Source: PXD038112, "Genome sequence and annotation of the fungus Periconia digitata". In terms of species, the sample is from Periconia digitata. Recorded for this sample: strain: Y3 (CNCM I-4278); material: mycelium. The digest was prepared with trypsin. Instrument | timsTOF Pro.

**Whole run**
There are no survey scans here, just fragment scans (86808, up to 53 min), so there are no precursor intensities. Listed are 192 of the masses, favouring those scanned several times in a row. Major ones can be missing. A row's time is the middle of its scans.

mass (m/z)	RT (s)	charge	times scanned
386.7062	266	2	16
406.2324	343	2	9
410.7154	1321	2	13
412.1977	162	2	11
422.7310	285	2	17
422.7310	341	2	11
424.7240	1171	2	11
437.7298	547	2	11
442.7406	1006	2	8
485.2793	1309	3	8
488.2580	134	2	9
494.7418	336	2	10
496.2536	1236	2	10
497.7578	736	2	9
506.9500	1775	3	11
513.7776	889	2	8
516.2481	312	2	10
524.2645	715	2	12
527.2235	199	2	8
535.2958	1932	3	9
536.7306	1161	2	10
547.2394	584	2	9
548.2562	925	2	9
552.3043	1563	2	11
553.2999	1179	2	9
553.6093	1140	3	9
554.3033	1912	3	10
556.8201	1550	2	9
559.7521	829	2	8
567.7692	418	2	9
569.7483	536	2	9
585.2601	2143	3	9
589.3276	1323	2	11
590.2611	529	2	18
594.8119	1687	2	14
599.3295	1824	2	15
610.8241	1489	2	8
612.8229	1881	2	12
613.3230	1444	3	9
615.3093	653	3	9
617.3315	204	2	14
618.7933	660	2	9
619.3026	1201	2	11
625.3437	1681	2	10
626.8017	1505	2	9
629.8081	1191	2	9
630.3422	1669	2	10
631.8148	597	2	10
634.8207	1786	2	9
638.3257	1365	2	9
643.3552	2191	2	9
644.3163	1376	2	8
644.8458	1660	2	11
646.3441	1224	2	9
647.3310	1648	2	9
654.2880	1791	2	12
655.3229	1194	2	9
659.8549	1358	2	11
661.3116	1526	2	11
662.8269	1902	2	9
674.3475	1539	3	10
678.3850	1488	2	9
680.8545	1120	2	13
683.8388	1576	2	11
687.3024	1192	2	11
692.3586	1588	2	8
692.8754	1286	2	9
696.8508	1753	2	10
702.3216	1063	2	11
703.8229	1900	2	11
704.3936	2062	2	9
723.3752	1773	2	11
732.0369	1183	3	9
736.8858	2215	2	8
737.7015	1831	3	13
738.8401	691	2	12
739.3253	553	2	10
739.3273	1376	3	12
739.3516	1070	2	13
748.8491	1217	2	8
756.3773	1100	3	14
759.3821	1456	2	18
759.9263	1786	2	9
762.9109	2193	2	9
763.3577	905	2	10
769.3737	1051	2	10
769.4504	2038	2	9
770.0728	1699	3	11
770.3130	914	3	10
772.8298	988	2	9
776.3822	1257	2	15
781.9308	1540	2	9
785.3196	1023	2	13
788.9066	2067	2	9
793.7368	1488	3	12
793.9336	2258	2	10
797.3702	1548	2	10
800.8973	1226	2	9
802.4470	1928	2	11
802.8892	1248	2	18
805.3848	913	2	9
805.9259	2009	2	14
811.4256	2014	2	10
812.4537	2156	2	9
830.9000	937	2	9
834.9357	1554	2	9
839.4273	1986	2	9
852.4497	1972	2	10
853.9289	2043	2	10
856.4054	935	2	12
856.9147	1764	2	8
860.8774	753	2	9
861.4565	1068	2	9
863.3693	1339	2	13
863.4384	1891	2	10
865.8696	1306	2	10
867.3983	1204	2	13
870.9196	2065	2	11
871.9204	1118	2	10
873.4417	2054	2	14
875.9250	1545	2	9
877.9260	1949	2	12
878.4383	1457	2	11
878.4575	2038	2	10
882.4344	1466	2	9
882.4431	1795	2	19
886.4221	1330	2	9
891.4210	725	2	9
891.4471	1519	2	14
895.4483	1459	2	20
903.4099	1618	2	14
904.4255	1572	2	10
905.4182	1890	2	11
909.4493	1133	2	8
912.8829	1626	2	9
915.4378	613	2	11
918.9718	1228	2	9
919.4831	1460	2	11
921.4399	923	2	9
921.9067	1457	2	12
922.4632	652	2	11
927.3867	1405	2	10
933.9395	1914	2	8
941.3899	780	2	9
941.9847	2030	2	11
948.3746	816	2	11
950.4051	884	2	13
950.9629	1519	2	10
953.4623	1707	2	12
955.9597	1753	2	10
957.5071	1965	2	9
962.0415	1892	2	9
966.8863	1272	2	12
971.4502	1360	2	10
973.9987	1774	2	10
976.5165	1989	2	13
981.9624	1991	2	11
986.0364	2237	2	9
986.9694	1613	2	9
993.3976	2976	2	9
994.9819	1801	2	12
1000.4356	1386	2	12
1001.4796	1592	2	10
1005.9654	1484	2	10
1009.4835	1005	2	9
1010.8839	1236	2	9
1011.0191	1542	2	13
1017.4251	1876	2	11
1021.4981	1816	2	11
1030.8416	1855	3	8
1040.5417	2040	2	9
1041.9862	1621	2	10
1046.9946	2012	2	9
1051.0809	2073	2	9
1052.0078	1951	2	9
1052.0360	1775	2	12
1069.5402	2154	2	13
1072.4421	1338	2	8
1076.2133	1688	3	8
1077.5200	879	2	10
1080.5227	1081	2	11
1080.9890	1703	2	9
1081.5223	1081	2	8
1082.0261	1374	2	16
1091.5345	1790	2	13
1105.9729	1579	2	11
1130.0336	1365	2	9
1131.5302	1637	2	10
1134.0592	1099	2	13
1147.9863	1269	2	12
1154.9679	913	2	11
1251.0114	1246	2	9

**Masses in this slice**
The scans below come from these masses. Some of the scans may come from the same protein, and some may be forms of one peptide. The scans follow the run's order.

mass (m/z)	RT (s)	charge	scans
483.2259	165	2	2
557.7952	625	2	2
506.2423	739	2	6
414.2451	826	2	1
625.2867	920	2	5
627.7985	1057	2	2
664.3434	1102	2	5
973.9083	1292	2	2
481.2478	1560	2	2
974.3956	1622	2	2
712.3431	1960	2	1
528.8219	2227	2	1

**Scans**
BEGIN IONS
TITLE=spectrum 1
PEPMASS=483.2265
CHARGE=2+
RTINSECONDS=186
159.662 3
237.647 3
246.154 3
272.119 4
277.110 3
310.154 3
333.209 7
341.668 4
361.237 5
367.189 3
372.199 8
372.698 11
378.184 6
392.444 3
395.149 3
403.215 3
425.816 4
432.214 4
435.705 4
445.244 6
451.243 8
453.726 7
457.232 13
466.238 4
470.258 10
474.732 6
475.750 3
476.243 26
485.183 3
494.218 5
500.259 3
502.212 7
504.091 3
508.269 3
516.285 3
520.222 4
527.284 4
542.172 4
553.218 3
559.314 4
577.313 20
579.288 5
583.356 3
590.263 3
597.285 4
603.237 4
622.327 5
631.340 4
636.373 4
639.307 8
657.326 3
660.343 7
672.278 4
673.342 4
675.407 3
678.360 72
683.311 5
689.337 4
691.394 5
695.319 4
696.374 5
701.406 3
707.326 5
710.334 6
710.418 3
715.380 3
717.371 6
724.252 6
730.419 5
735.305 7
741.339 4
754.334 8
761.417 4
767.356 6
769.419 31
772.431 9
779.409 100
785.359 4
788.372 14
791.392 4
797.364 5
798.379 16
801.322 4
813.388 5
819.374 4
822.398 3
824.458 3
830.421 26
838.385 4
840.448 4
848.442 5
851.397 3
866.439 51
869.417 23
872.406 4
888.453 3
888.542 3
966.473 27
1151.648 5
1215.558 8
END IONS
Peaks accounted for: no assignments
Candidate: not identified

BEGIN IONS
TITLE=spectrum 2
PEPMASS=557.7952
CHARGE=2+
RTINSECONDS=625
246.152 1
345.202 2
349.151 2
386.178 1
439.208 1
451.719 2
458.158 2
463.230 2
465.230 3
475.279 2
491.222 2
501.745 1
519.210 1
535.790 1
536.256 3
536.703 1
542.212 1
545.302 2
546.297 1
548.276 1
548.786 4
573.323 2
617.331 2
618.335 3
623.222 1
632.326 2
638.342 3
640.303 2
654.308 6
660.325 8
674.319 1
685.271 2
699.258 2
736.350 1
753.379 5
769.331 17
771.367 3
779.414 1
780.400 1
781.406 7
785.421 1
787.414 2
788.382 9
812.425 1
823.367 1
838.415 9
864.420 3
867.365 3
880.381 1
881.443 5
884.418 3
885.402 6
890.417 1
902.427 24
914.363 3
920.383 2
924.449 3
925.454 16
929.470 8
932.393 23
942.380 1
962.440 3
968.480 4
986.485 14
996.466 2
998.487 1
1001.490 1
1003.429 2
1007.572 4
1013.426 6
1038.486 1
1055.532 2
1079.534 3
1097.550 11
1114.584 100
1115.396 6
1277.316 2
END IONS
Peaks accounted for: 465.23 [y(8)^2+]; 475.28 [y(4)]; 548.79 [parent-H2O^2+]; 638.34 [y(5)]; 640.30 [b(6)]; 736.35 [b(7)-NH3]; 753.38 [b(7)]; 785.42 [y(6)]; 864.42 [b(8)-NH3]; 881.44 [b(8)]; 929.47 [y(8)]; 968.48 [b(9)]; 986.49 [y(9)]; 1114.58 [parent]
Candidate: KGGSFYLQSK 90%
From: Mitochondrial import inner membrane translocase subunit TIM16 (PDIGIT_LOCUS13828, A0A9W4URR3)

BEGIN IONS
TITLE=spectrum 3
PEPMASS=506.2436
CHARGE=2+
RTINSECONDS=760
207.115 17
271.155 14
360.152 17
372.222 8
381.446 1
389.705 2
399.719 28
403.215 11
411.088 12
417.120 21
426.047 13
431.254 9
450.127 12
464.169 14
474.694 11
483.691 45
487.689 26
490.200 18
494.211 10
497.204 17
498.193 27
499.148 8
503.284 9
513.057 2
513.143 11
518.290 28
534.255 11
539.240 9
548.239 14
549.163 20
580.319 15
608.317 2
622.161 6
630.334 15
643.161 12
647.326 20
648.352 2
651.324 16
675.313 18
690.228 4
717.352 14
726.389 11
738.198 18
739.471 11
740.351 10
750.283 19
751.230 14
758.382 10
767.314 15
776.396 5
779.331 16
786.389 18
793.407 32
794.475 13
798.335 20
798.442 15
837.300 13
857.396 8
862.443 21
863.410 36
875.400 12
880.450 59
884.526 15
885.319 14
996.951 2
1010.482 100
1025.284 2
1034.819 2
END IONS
Peaks accounted for: 431.25 [y(4)]; 494.21 [b(4)]; 518.29 [y(5)]; 776.40 [y(7)-NH3]; 793.41 [y(7)]; 862.44 [y(8)-H2O]; 863.41 [y(8)-NH3]; 880.45 [y(8)]
Candidate: MSFQSGQVK 50%
From: ADF-H domain-containing protein (PDIGIT_LOCUS8515, A0A9W4XKM0), if the peptide is right

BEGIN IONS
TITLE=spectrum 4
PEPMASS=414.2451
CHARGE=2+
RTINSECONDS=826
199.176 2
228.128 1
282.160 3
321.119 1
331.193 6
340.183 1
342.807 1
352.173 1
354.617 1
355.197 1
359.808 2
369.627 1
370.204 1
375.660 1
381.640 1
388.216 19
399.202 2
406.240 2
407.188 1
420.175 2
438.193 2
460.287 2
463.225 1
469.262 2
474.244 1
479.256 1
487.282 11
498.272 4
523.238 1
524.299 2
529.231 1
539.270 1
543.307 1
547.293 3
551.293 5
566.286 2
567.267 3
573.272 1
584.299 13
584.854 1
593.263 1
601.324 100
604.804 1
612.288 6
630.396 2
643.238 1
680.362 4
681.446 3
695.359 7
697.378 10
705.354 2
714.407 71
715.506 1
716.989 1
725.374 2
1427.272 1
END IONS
Peaks accounted for: 199.18 [a(2)]; 331.19 [y(3)]; 370.20 [y(4)-H2O]; 388.22 [y(4)]; 487.28 [y(5)]; 584.30 [y(6)-NH3]; 601.32 [y(6)]; 697.38 [y(7)-NH3]; 714.41 [y(7)]
Candidate: ILNVGPSK 99%
From: Mitochondrial import inner membrane translocase subunit TIM16 (PDIGIT_LOCUS13828, A0A9W4URR3)

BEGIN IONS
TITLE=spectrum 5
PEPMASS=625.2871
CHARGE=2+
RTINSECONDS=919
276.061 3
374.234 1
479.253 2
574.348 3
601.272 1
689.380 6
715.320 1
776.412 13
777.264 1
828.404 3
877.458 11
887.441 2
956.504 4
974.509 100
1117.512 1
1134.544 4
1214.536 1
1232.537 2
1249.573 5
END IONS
Peaks accounted for: no assignments
Candidate: unidentified

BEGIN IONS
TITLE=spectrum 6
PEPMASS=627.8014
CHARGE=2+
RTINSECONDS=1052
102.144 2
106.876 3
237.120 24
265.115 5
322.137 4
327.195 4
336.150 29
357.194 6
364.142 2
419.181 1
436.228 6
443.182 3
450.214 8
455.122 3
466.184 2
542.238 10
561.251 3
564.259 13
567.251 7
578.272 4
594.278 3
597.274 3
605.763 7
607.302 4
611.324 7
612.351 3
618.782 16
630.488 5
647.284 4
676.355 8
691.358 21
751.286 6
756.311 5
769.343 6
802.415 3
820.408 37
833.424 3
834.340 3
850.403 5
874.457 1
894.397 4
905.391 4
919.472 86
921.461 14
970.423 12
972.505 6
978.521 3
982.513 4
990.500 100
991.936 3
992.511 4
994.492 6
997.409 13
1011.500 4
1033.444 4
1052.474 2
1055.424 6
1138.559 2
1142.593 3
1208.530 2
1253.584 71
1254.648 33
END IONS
Peaks accounted for: 237.12 [a(2)]; 265.12 [b(2)]; 336.15 [b(3)]; 450.21 [y(4)]; 561.25 [y(5)-NH3]; 564.26 [b(5)]; 578.27 [y(5)]; 691.36 [y(6)]; 820.41 [y(7)]; 919.47 [y(8)]; 972.51 [y(9)-H2O]; 990.50 [y(9)]
Candidate: TYAVEIQTSDK 90%
From: ADF-H domain-containing protein (PDIGIT_LOCUS8515, A0A9W4XKM0)

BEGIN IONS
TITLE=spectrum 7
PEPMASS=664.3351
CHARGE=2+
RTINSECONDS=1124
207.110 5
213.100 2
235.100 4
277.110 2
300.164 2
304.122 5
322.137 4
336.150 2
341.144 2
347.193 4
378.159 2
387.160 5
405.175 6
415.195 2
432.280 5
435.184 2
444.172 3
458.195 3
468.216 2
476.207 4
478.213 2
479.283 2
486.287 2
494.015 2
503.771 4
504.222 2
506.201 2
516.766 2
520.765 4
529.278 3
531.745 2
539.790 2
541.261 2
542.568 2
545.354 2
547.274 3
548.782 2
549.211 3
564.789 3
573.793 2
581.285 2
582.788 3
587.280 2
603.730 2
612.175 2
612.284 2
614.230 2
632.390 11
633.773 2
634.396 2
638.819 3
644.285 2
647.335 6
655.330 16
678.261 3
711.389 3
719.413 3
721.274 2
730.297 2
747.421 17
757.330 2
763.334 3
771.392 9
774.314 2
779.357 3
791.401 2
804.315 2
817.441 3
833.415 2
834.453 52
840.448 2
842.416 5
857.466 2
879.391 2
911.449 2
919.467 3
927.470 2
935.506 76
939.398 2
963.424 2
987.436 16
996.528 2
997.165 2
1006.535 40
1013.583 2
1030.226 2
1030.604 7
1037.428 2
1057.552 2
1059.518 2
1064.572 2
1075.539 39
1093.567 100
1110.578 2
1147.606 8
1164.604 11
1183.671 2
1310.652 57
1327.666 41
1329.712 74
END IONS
Peaks accounted for: 207.11 [a(2)]; 322.14 [b(3)]; 432.28 [y(4)]; 476.21 [b(5)-H2O]; 503.77 [y(10)^2+]; 632.39 [y(6)]; 655.33 [parent-H2O^2+]; 747.42 [y(7)]; 834.45 [y(8)]; 935.51 [y(9)]; 1006.54 [y(10)]; 1093.57 [y(11)]; 1164.60 [y(12)]; 1327.67 [parent]
Candidate: YASATSDSLTLAK 99%
From: ADF-H domain-containing protein (PDIGIT_LOCUS8515, A0A9W4XKM0)

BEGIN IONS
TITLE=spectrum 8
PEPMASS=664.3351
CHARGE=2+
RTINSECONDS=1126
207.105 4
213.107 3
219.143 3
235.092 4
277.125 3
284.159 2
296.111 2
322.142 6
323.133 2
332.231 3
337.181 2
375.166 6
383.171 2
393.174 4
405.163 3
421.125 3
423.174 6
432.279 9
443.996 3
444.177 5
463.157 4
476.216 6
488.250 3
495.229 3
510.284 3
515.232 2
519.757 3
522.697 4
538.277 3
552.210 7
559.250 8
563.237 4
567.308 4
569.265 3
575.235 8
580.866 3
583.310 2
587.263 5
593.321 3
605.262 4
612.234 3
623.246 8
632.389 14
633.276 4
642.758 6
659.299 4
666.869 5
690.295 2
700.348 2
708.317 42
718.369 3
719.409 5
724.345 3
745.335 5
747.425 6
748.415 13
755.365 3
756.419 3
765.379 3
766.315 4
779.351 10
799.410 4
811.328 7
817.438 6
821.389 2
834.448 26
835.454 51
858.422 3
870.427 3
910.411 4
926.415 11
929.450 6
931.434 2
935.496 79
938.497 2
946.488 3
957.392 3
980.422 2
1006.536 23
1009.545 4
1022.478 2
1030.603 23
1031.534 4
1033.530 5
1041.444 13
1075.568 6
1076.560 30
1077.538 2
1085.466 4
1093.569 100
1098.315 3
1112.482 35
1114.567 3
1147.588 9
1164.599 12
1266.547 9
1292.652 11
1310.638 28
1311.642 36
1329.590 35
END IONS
The same precursor as scan 7 and at about the same time. Recurring here: that scan's y(4), y(6), y(7), y(8), y(9), y(10), y(11) and y(12).
Peaks accounted for: 322.14 [b(3)]; 375.17 [b(4)-H2O]; 393.17 [b(4)]; 432.28 [y(4)]; 476.22 [b(5)-H2O]; 538.28 [y(11)-H2O^2+]; 563.24 [b(6)-H2O]; 632.39 [y(6)]; 747.43 [y(7)]; 817.44 [y(8)-NH3]; 834.45 [y(8)]; 935.50 [y(9)]; 1006.54 [y(10)]; 1075.57 [y(11)-H2O]; 1076.56 [y(11)-NH3]; 1093.57 [y(11)]; 1147.59 [y(12)-NH3]; 1164.60 [y(12)]
Candidate: YASATSDSLTLAK 99%
From: ADF-H domain-containing protein (PDIGIT_LOCUS8515, A0A9W4XKM0)

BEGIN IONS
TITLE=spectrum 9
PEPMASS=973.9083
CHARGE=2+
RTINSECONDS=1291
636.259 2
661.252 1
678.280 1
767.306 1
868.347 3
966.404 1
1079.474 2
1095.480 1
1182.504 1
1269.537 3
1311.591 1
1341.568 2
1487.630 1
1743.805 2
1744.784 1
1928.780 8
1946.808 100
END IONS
Peaks accounted for: 636.26 [y(5)]; 661.25 [b(8)-NH3]; 678.28 [b(8)]; 767.31 [y(6)]; 868.35 [y(7)]; 966.40 [b(11)]; 1079.47 [b(12)]; 1095.48 [y(9)]; 1182.50 [y(10)]; 1269.54 [y(11)]; 1487.63 [y(13)]; 1946.81 [parent]
Candidate: NGGGSSFASSNITMEEAC[Carbamidomethyl]K 90%
From: Mitochondrial import inner membrane translocase subunit TIM16 (PDIGIT_LOCUS13828, A0A9W4URR3)

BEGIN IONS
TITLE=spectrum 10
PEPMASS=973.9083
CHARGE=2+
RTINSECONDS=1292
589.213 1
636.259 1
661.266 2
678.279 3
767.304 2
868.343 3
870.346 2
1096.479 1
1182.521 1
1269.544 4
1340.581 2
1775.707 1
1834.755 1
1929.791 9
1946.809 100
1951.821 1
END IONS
The same precursor as scan 9 and at about the same time. The peaks in common include scan 9's b(8), y(5), y(6), y(7), y(10) and y(11).
Peaks accounted for: 636.26 [y(5)]; 661.27 [b(8)-NH3]; 678.28 [b(8)]; 767.30 [y(6)]; 868.34 [y(7)]; 1182.52 [y(10)]; 1269.54 [y(11)]; 1340.58 [y(12)]; 1946.81 [parent]
Candidate: NGGGSSFASSNITMEEAC[Carbamidomethyl]K 90%
From: Mitochondrial import inner membrane translocase subunit TIM16 (PDIGIT_LOCUS13828, A0A9W4URR3)

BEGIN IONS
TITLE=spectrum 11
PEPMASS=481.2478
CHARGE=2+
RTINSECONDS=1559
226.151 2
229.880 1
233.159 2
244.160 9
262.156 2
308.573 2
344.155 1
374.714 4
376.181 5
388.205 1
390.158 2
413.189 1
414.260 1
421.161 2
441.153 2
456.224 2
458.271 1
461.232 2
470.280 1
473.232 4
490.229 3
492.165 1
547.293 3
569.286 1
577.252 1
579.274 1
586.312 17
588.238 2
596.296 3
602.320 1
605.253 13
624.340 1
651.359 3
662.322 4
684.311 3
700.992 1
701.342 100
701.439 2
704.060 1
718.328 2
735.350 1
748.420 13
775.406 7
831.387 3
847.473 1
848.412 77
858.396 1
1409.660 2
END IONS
Peaks accounted for: 226.15 [y(2)-H2O]; 233.16 [a(2)]; 244.16 [y(2)]; 376.18 [b(3)]; 473.23 [y(4)]; 569.29 [y(5)-NH3]; 586.31 [y(5)]; 684.31 [y(6)-NH3]; 701.34 [y(6)]; 718.33 [b(6)]; 831.39 [y(7)-NH3]; 848.41 [y(7)]
Candidate: LFDLNDPK 99%
From: Mitochondrial import inner membrane translocase subunit TIM16 (PDIGIT_LOCUS13828, A0A9W4URR3)

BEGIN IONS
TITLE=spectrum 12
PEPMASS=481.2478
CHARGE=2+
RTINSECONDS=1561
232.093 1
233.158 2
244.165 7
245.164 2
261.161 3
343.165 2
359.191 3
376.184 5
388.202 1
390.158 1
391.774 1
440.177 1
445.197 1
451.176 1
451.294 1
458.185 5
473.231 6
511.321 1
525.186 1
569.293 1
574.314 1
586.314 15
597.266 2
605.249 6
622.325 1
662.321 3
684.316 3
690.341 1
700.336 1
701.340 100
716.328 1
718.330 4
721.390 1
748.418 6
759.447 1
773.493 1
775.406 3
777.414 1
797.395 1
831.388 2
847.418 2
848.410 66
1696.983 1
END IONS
Same precursor as scan 11 and at about the same time. Shared peaks include that scan's b(3), b(6), y(2), y(4), y(5), y(6) and y(7).
Peaks accounted for: 244.17 [y(2)]; 261.16 [b(2)]; 359.19 [y(3)]; 376.18 [b(3)]; 458.19 [int DLND]; 473.23 [y(4)]; 569.29 [y(5)-NH3]; 586.31 [y(5)]; 684.32 [y(6)-NH3]; 690.34 [a(6)]; 701.34 [y(6)]; 718.33 [b(6)]; 831.39 [y(7)-NH3]; 848.41 [y(7)]
Candidate: LFDLNDPK 99%
From: Mitochondrial import inner membrane translocase subunit TIM16 (PDIGIT_LOCUS13828, A0A9W4URR3)

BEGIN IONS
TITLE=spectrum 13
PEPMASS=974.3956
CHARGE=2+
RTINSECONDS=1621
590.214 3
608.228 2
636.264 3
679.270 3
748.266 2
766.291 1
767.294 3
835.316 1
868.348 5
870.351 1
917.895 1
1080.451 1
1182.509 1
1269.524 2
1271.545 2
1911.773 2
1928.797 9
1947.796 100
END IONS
Relative to scan 9, the neutral mass is about 0.97 Da heavier. Recurring here: that scan's y(5), y(6), y(7), y(10) and y(11). Moved by the same mass: scan 9's b(8) to 679.27, b(12) to 1080.45.
Peaks accounted for: 590.21 [b(7)-H2O]; 608.23 [b(7)]; 636.26 [y(5)]; 679.27 [b(8)]; 766.29 [b(9)]; 767.29 [y(6)]; 835.32 [b(10)-H2O]; 868.35 [y(7)]; 1080.45 [b(12)]; 1182.51 [y(10)]; 1269.52 [y(11)]; 1947.80 [parent]
Candidate: N[Deamidated]GGGSSFASSNITMEEAC[Carbamidomethyl]K 85%
From: Mitochondrial import inner membrane translocase subunit TIM16 (PDIGIT_LOCUS13828, A0A9W4URR3)

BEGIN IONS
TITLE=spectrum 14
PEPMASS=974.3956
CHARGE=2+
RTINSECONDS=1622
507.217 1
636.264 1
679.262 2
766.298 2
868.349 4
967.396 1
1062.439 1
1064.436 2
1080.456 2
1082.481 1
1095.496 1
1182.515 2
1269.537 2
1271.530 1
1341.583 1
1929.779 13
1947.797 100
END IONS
The same precursor as scan 13 and at about the same time. Recurring here: that scan's b(8), b(9), b(12), y(5), y(7), y(10) and y(11).
Peaks accounted for: 507.22 [y(4)]; 636.26 [y(5)]; 679.26 [b(8)]; 766.30 [b(9)]; 868.35 [y(7)]; 1062.44 [b(12)-H2O]; 1080.46 [b(12)]; 1095.50 [y(9)]; 1182.52 [y(10)]; 1269.54 [y(11)]; 1947.80 [parent]
Candidate: N[Deamidated]GGGSSFASSNITMEEAC[Carbamidomethyl]K 80%
From: Mitochondrial import inner membrane translocase subunit TIM16 (PDIGIT_LOCUS13828, A0A9W4URR3), if the peptide is right

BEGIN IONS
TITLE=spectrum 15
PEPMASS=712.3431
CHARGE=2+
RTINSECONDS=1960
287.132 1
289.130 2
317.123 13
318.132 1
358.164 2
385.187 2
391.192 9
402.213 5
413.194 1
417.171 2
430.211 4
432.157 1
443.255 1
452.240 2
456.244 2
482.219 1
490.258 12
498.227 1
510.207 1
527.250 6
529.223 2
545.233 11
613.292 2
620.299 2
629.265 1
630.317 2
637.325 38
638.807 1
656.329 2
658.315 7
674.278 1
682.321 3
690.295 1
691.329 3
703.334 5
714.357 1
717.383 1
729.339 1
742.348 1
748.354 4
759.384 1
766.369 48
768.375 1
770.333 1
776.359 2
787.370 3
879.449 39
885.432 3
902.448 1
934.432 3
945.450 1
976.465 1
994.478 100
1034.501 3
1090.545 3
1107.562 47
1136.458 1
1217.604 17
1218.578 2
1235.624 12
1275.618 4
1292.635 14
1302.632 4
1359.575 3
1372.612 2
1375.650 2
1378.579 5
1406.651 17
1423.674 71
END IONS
Peaks accounted for: 287.13 [y(2)-NH3]; 289.13 [a(3)]; 317.12 [b(3)]; 391.19 [y(3)]; 402.21 [a(4)]; 430.21 [b(4)]; 490.26 [y(4)]; 545.23 [b(5)]; 620.30 [y(5)-NH3]; 637.33 [y(5)]; 658.32 [b(6)]; 703.33 [parent-H2O^2+]; 748.35 [y(6)-H2O]; 766.37 [y(6)]; 770.33 [b(7)-NH3]; 787.37 [b(7)]; 879.45 [y(7)]; 934.43 [b(8)]; 976.47 [y(8)-H2O]; 994.48 [y(8)]; 1090.55 [y(9)-NH3]; 1107.56 [y(9)]; 1217.60 [y(10)-H2O]; 1218.58 [y(10)-NH3]; 1235.62 [y(10)]; 1275.62 [y(11)-NH3]; 1292.64 [y(11)]; 1423.67 [parent]
Candidate: MGQIDLEFVSER 99%
From: Mitochondrial import inner membrane translocase subunit TIM16 (PDIGIT_LOCUS13828, A0A9W4URR3)

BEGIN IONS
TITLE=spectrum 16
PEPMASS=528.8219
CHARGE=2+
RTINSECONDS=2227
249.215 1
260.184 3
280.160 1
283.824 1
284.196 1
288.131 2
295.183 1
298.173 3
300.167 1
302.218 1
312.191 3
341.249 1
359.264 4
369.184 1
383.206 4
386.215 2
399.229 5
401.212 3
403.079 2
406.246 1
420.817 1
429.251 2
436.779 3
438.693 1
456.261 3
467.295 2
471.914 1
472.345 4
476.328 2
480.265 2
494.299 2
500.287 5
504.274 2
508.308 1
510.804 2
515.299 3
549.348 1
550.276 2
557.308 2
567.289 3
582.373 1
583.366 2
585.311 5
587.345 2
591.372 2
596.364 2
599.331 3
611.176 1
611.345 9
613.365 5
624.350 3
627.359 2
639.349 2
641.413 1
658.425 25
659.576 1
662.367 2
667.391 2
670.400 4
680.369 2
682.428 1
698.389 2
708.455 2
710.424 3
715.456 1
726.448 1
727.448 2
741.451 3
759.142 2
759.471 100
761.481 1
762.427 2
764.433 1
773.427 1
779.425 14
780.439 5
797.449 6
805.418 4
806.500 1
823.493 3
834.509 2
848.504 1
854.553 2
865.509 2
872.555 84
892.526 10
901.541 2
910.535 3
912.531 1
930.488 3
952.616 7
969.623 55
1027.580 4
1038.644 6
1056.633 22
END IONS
Peaks accounted for: 280.16 [b(3)-H2O]; 288.13 [int TW]; 298.17 [b(3)]; 300.17 [int WL]; 312.19 [int PLT]; 359.26 [y(3)]; 399.23 [b(4)]; 436.78 [y(7)^2+]; 472.35 [y(4)]; 500.29 [int TWLV]; 557.31 [a(5)]; 567.29 [b(5)-H2O]; 585.31 [b(5)]; 641.41 [y(5)-NH3]; 658.43 [y(5)]; 680.37 [b(6)-H2O]; 698.39 [b(6)]; 710.42 [int PLTWLV]; 741.45 [y(6)-H2O]; 759.47 [y(6)]; 797.45 [b(7)]; 854.55 [y(7)-H2O]; 872.56 [y(7)]; 892.53 [b(8)-H2O]; 910.54 [b(8)]; 969.62 [y(8)]; 1056.63 [parent]
Candidate: SPLTWLVLK 99%
From: ADF-H domain-containing protein (PDIGIT_LOCUS8515, A0A9W4XKM0)

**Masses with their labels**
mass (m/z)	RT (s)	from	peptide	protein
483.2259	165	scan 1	unlabelled	-
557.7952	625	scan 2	KGGSFYLQSK	Mitochondrial import inner membrane translocase subunit TIM16 (A0A9W4URR3)
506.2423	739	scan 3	MSFQSGQVK (uncertain)	ADF-H domain-containing protein (A0A9W4XKM0), if the peptide is right
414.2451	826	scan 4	ILNVGPSK	Mitochondrial import inner membrane translocase subunit TIM16 (A0A9W4URR3)
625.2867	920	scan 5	unlabelled	-
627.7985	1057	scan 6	TYAVEIQTSDK	ADF-H domain-containing protein (A0A9W4XKM0)
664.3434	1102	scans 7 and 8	YASATSDSLTLAK	ADF-H domain-containing protein (A0A9W4XKM0)
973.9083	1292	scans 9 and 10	NGGGSSFASSNITMEEAC[Carbamidomethyl]K	Mitochondrial import inner membrane translocase subunit TIM16 (A0A9W4URR3)
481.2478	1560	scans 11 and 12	LFDLNDPK	Mitochondrial import inner membrane translocase subunit TIM16 (A0A9W4URR3)
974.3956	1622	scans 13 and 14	N[Deamidated]GGGSSFASSNITMEEAC[Carbamidomethyl]K	Mitochondrial import inner membrane translocase subunit TIM16 (A0A9W4URR3)
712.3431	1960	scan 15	MGQIDLEFVSER	Mitochondrial import inner membrane translocase subunit TIM16 (A0A9W4URR3)
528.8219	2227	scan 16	SPLTWLVLK	ADF-H domain-containing protein (A0A9W4XKM0)

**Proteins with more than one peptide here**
- Scans 2, 4, 9, 10, 11, 12, 13 and 15: 5 peptides of Mitochondrial import inner membrane translocase subunit TIM16 (PDIGIT_LOCUS13828, A0A9W4URR3). These scans cover residues 84-122 and 126-143 of its 184 residues. Scan 14 may belong here too.
- Scans 6, 7, 8 and 16: 3 peptides of ADF-H domain-containing protein (PDIGIT_LOCUS8515, A0A9W4XKM0). These scans cover residues 25-46 and 115-125 of its 185 residues. Scan 3 may belong here too.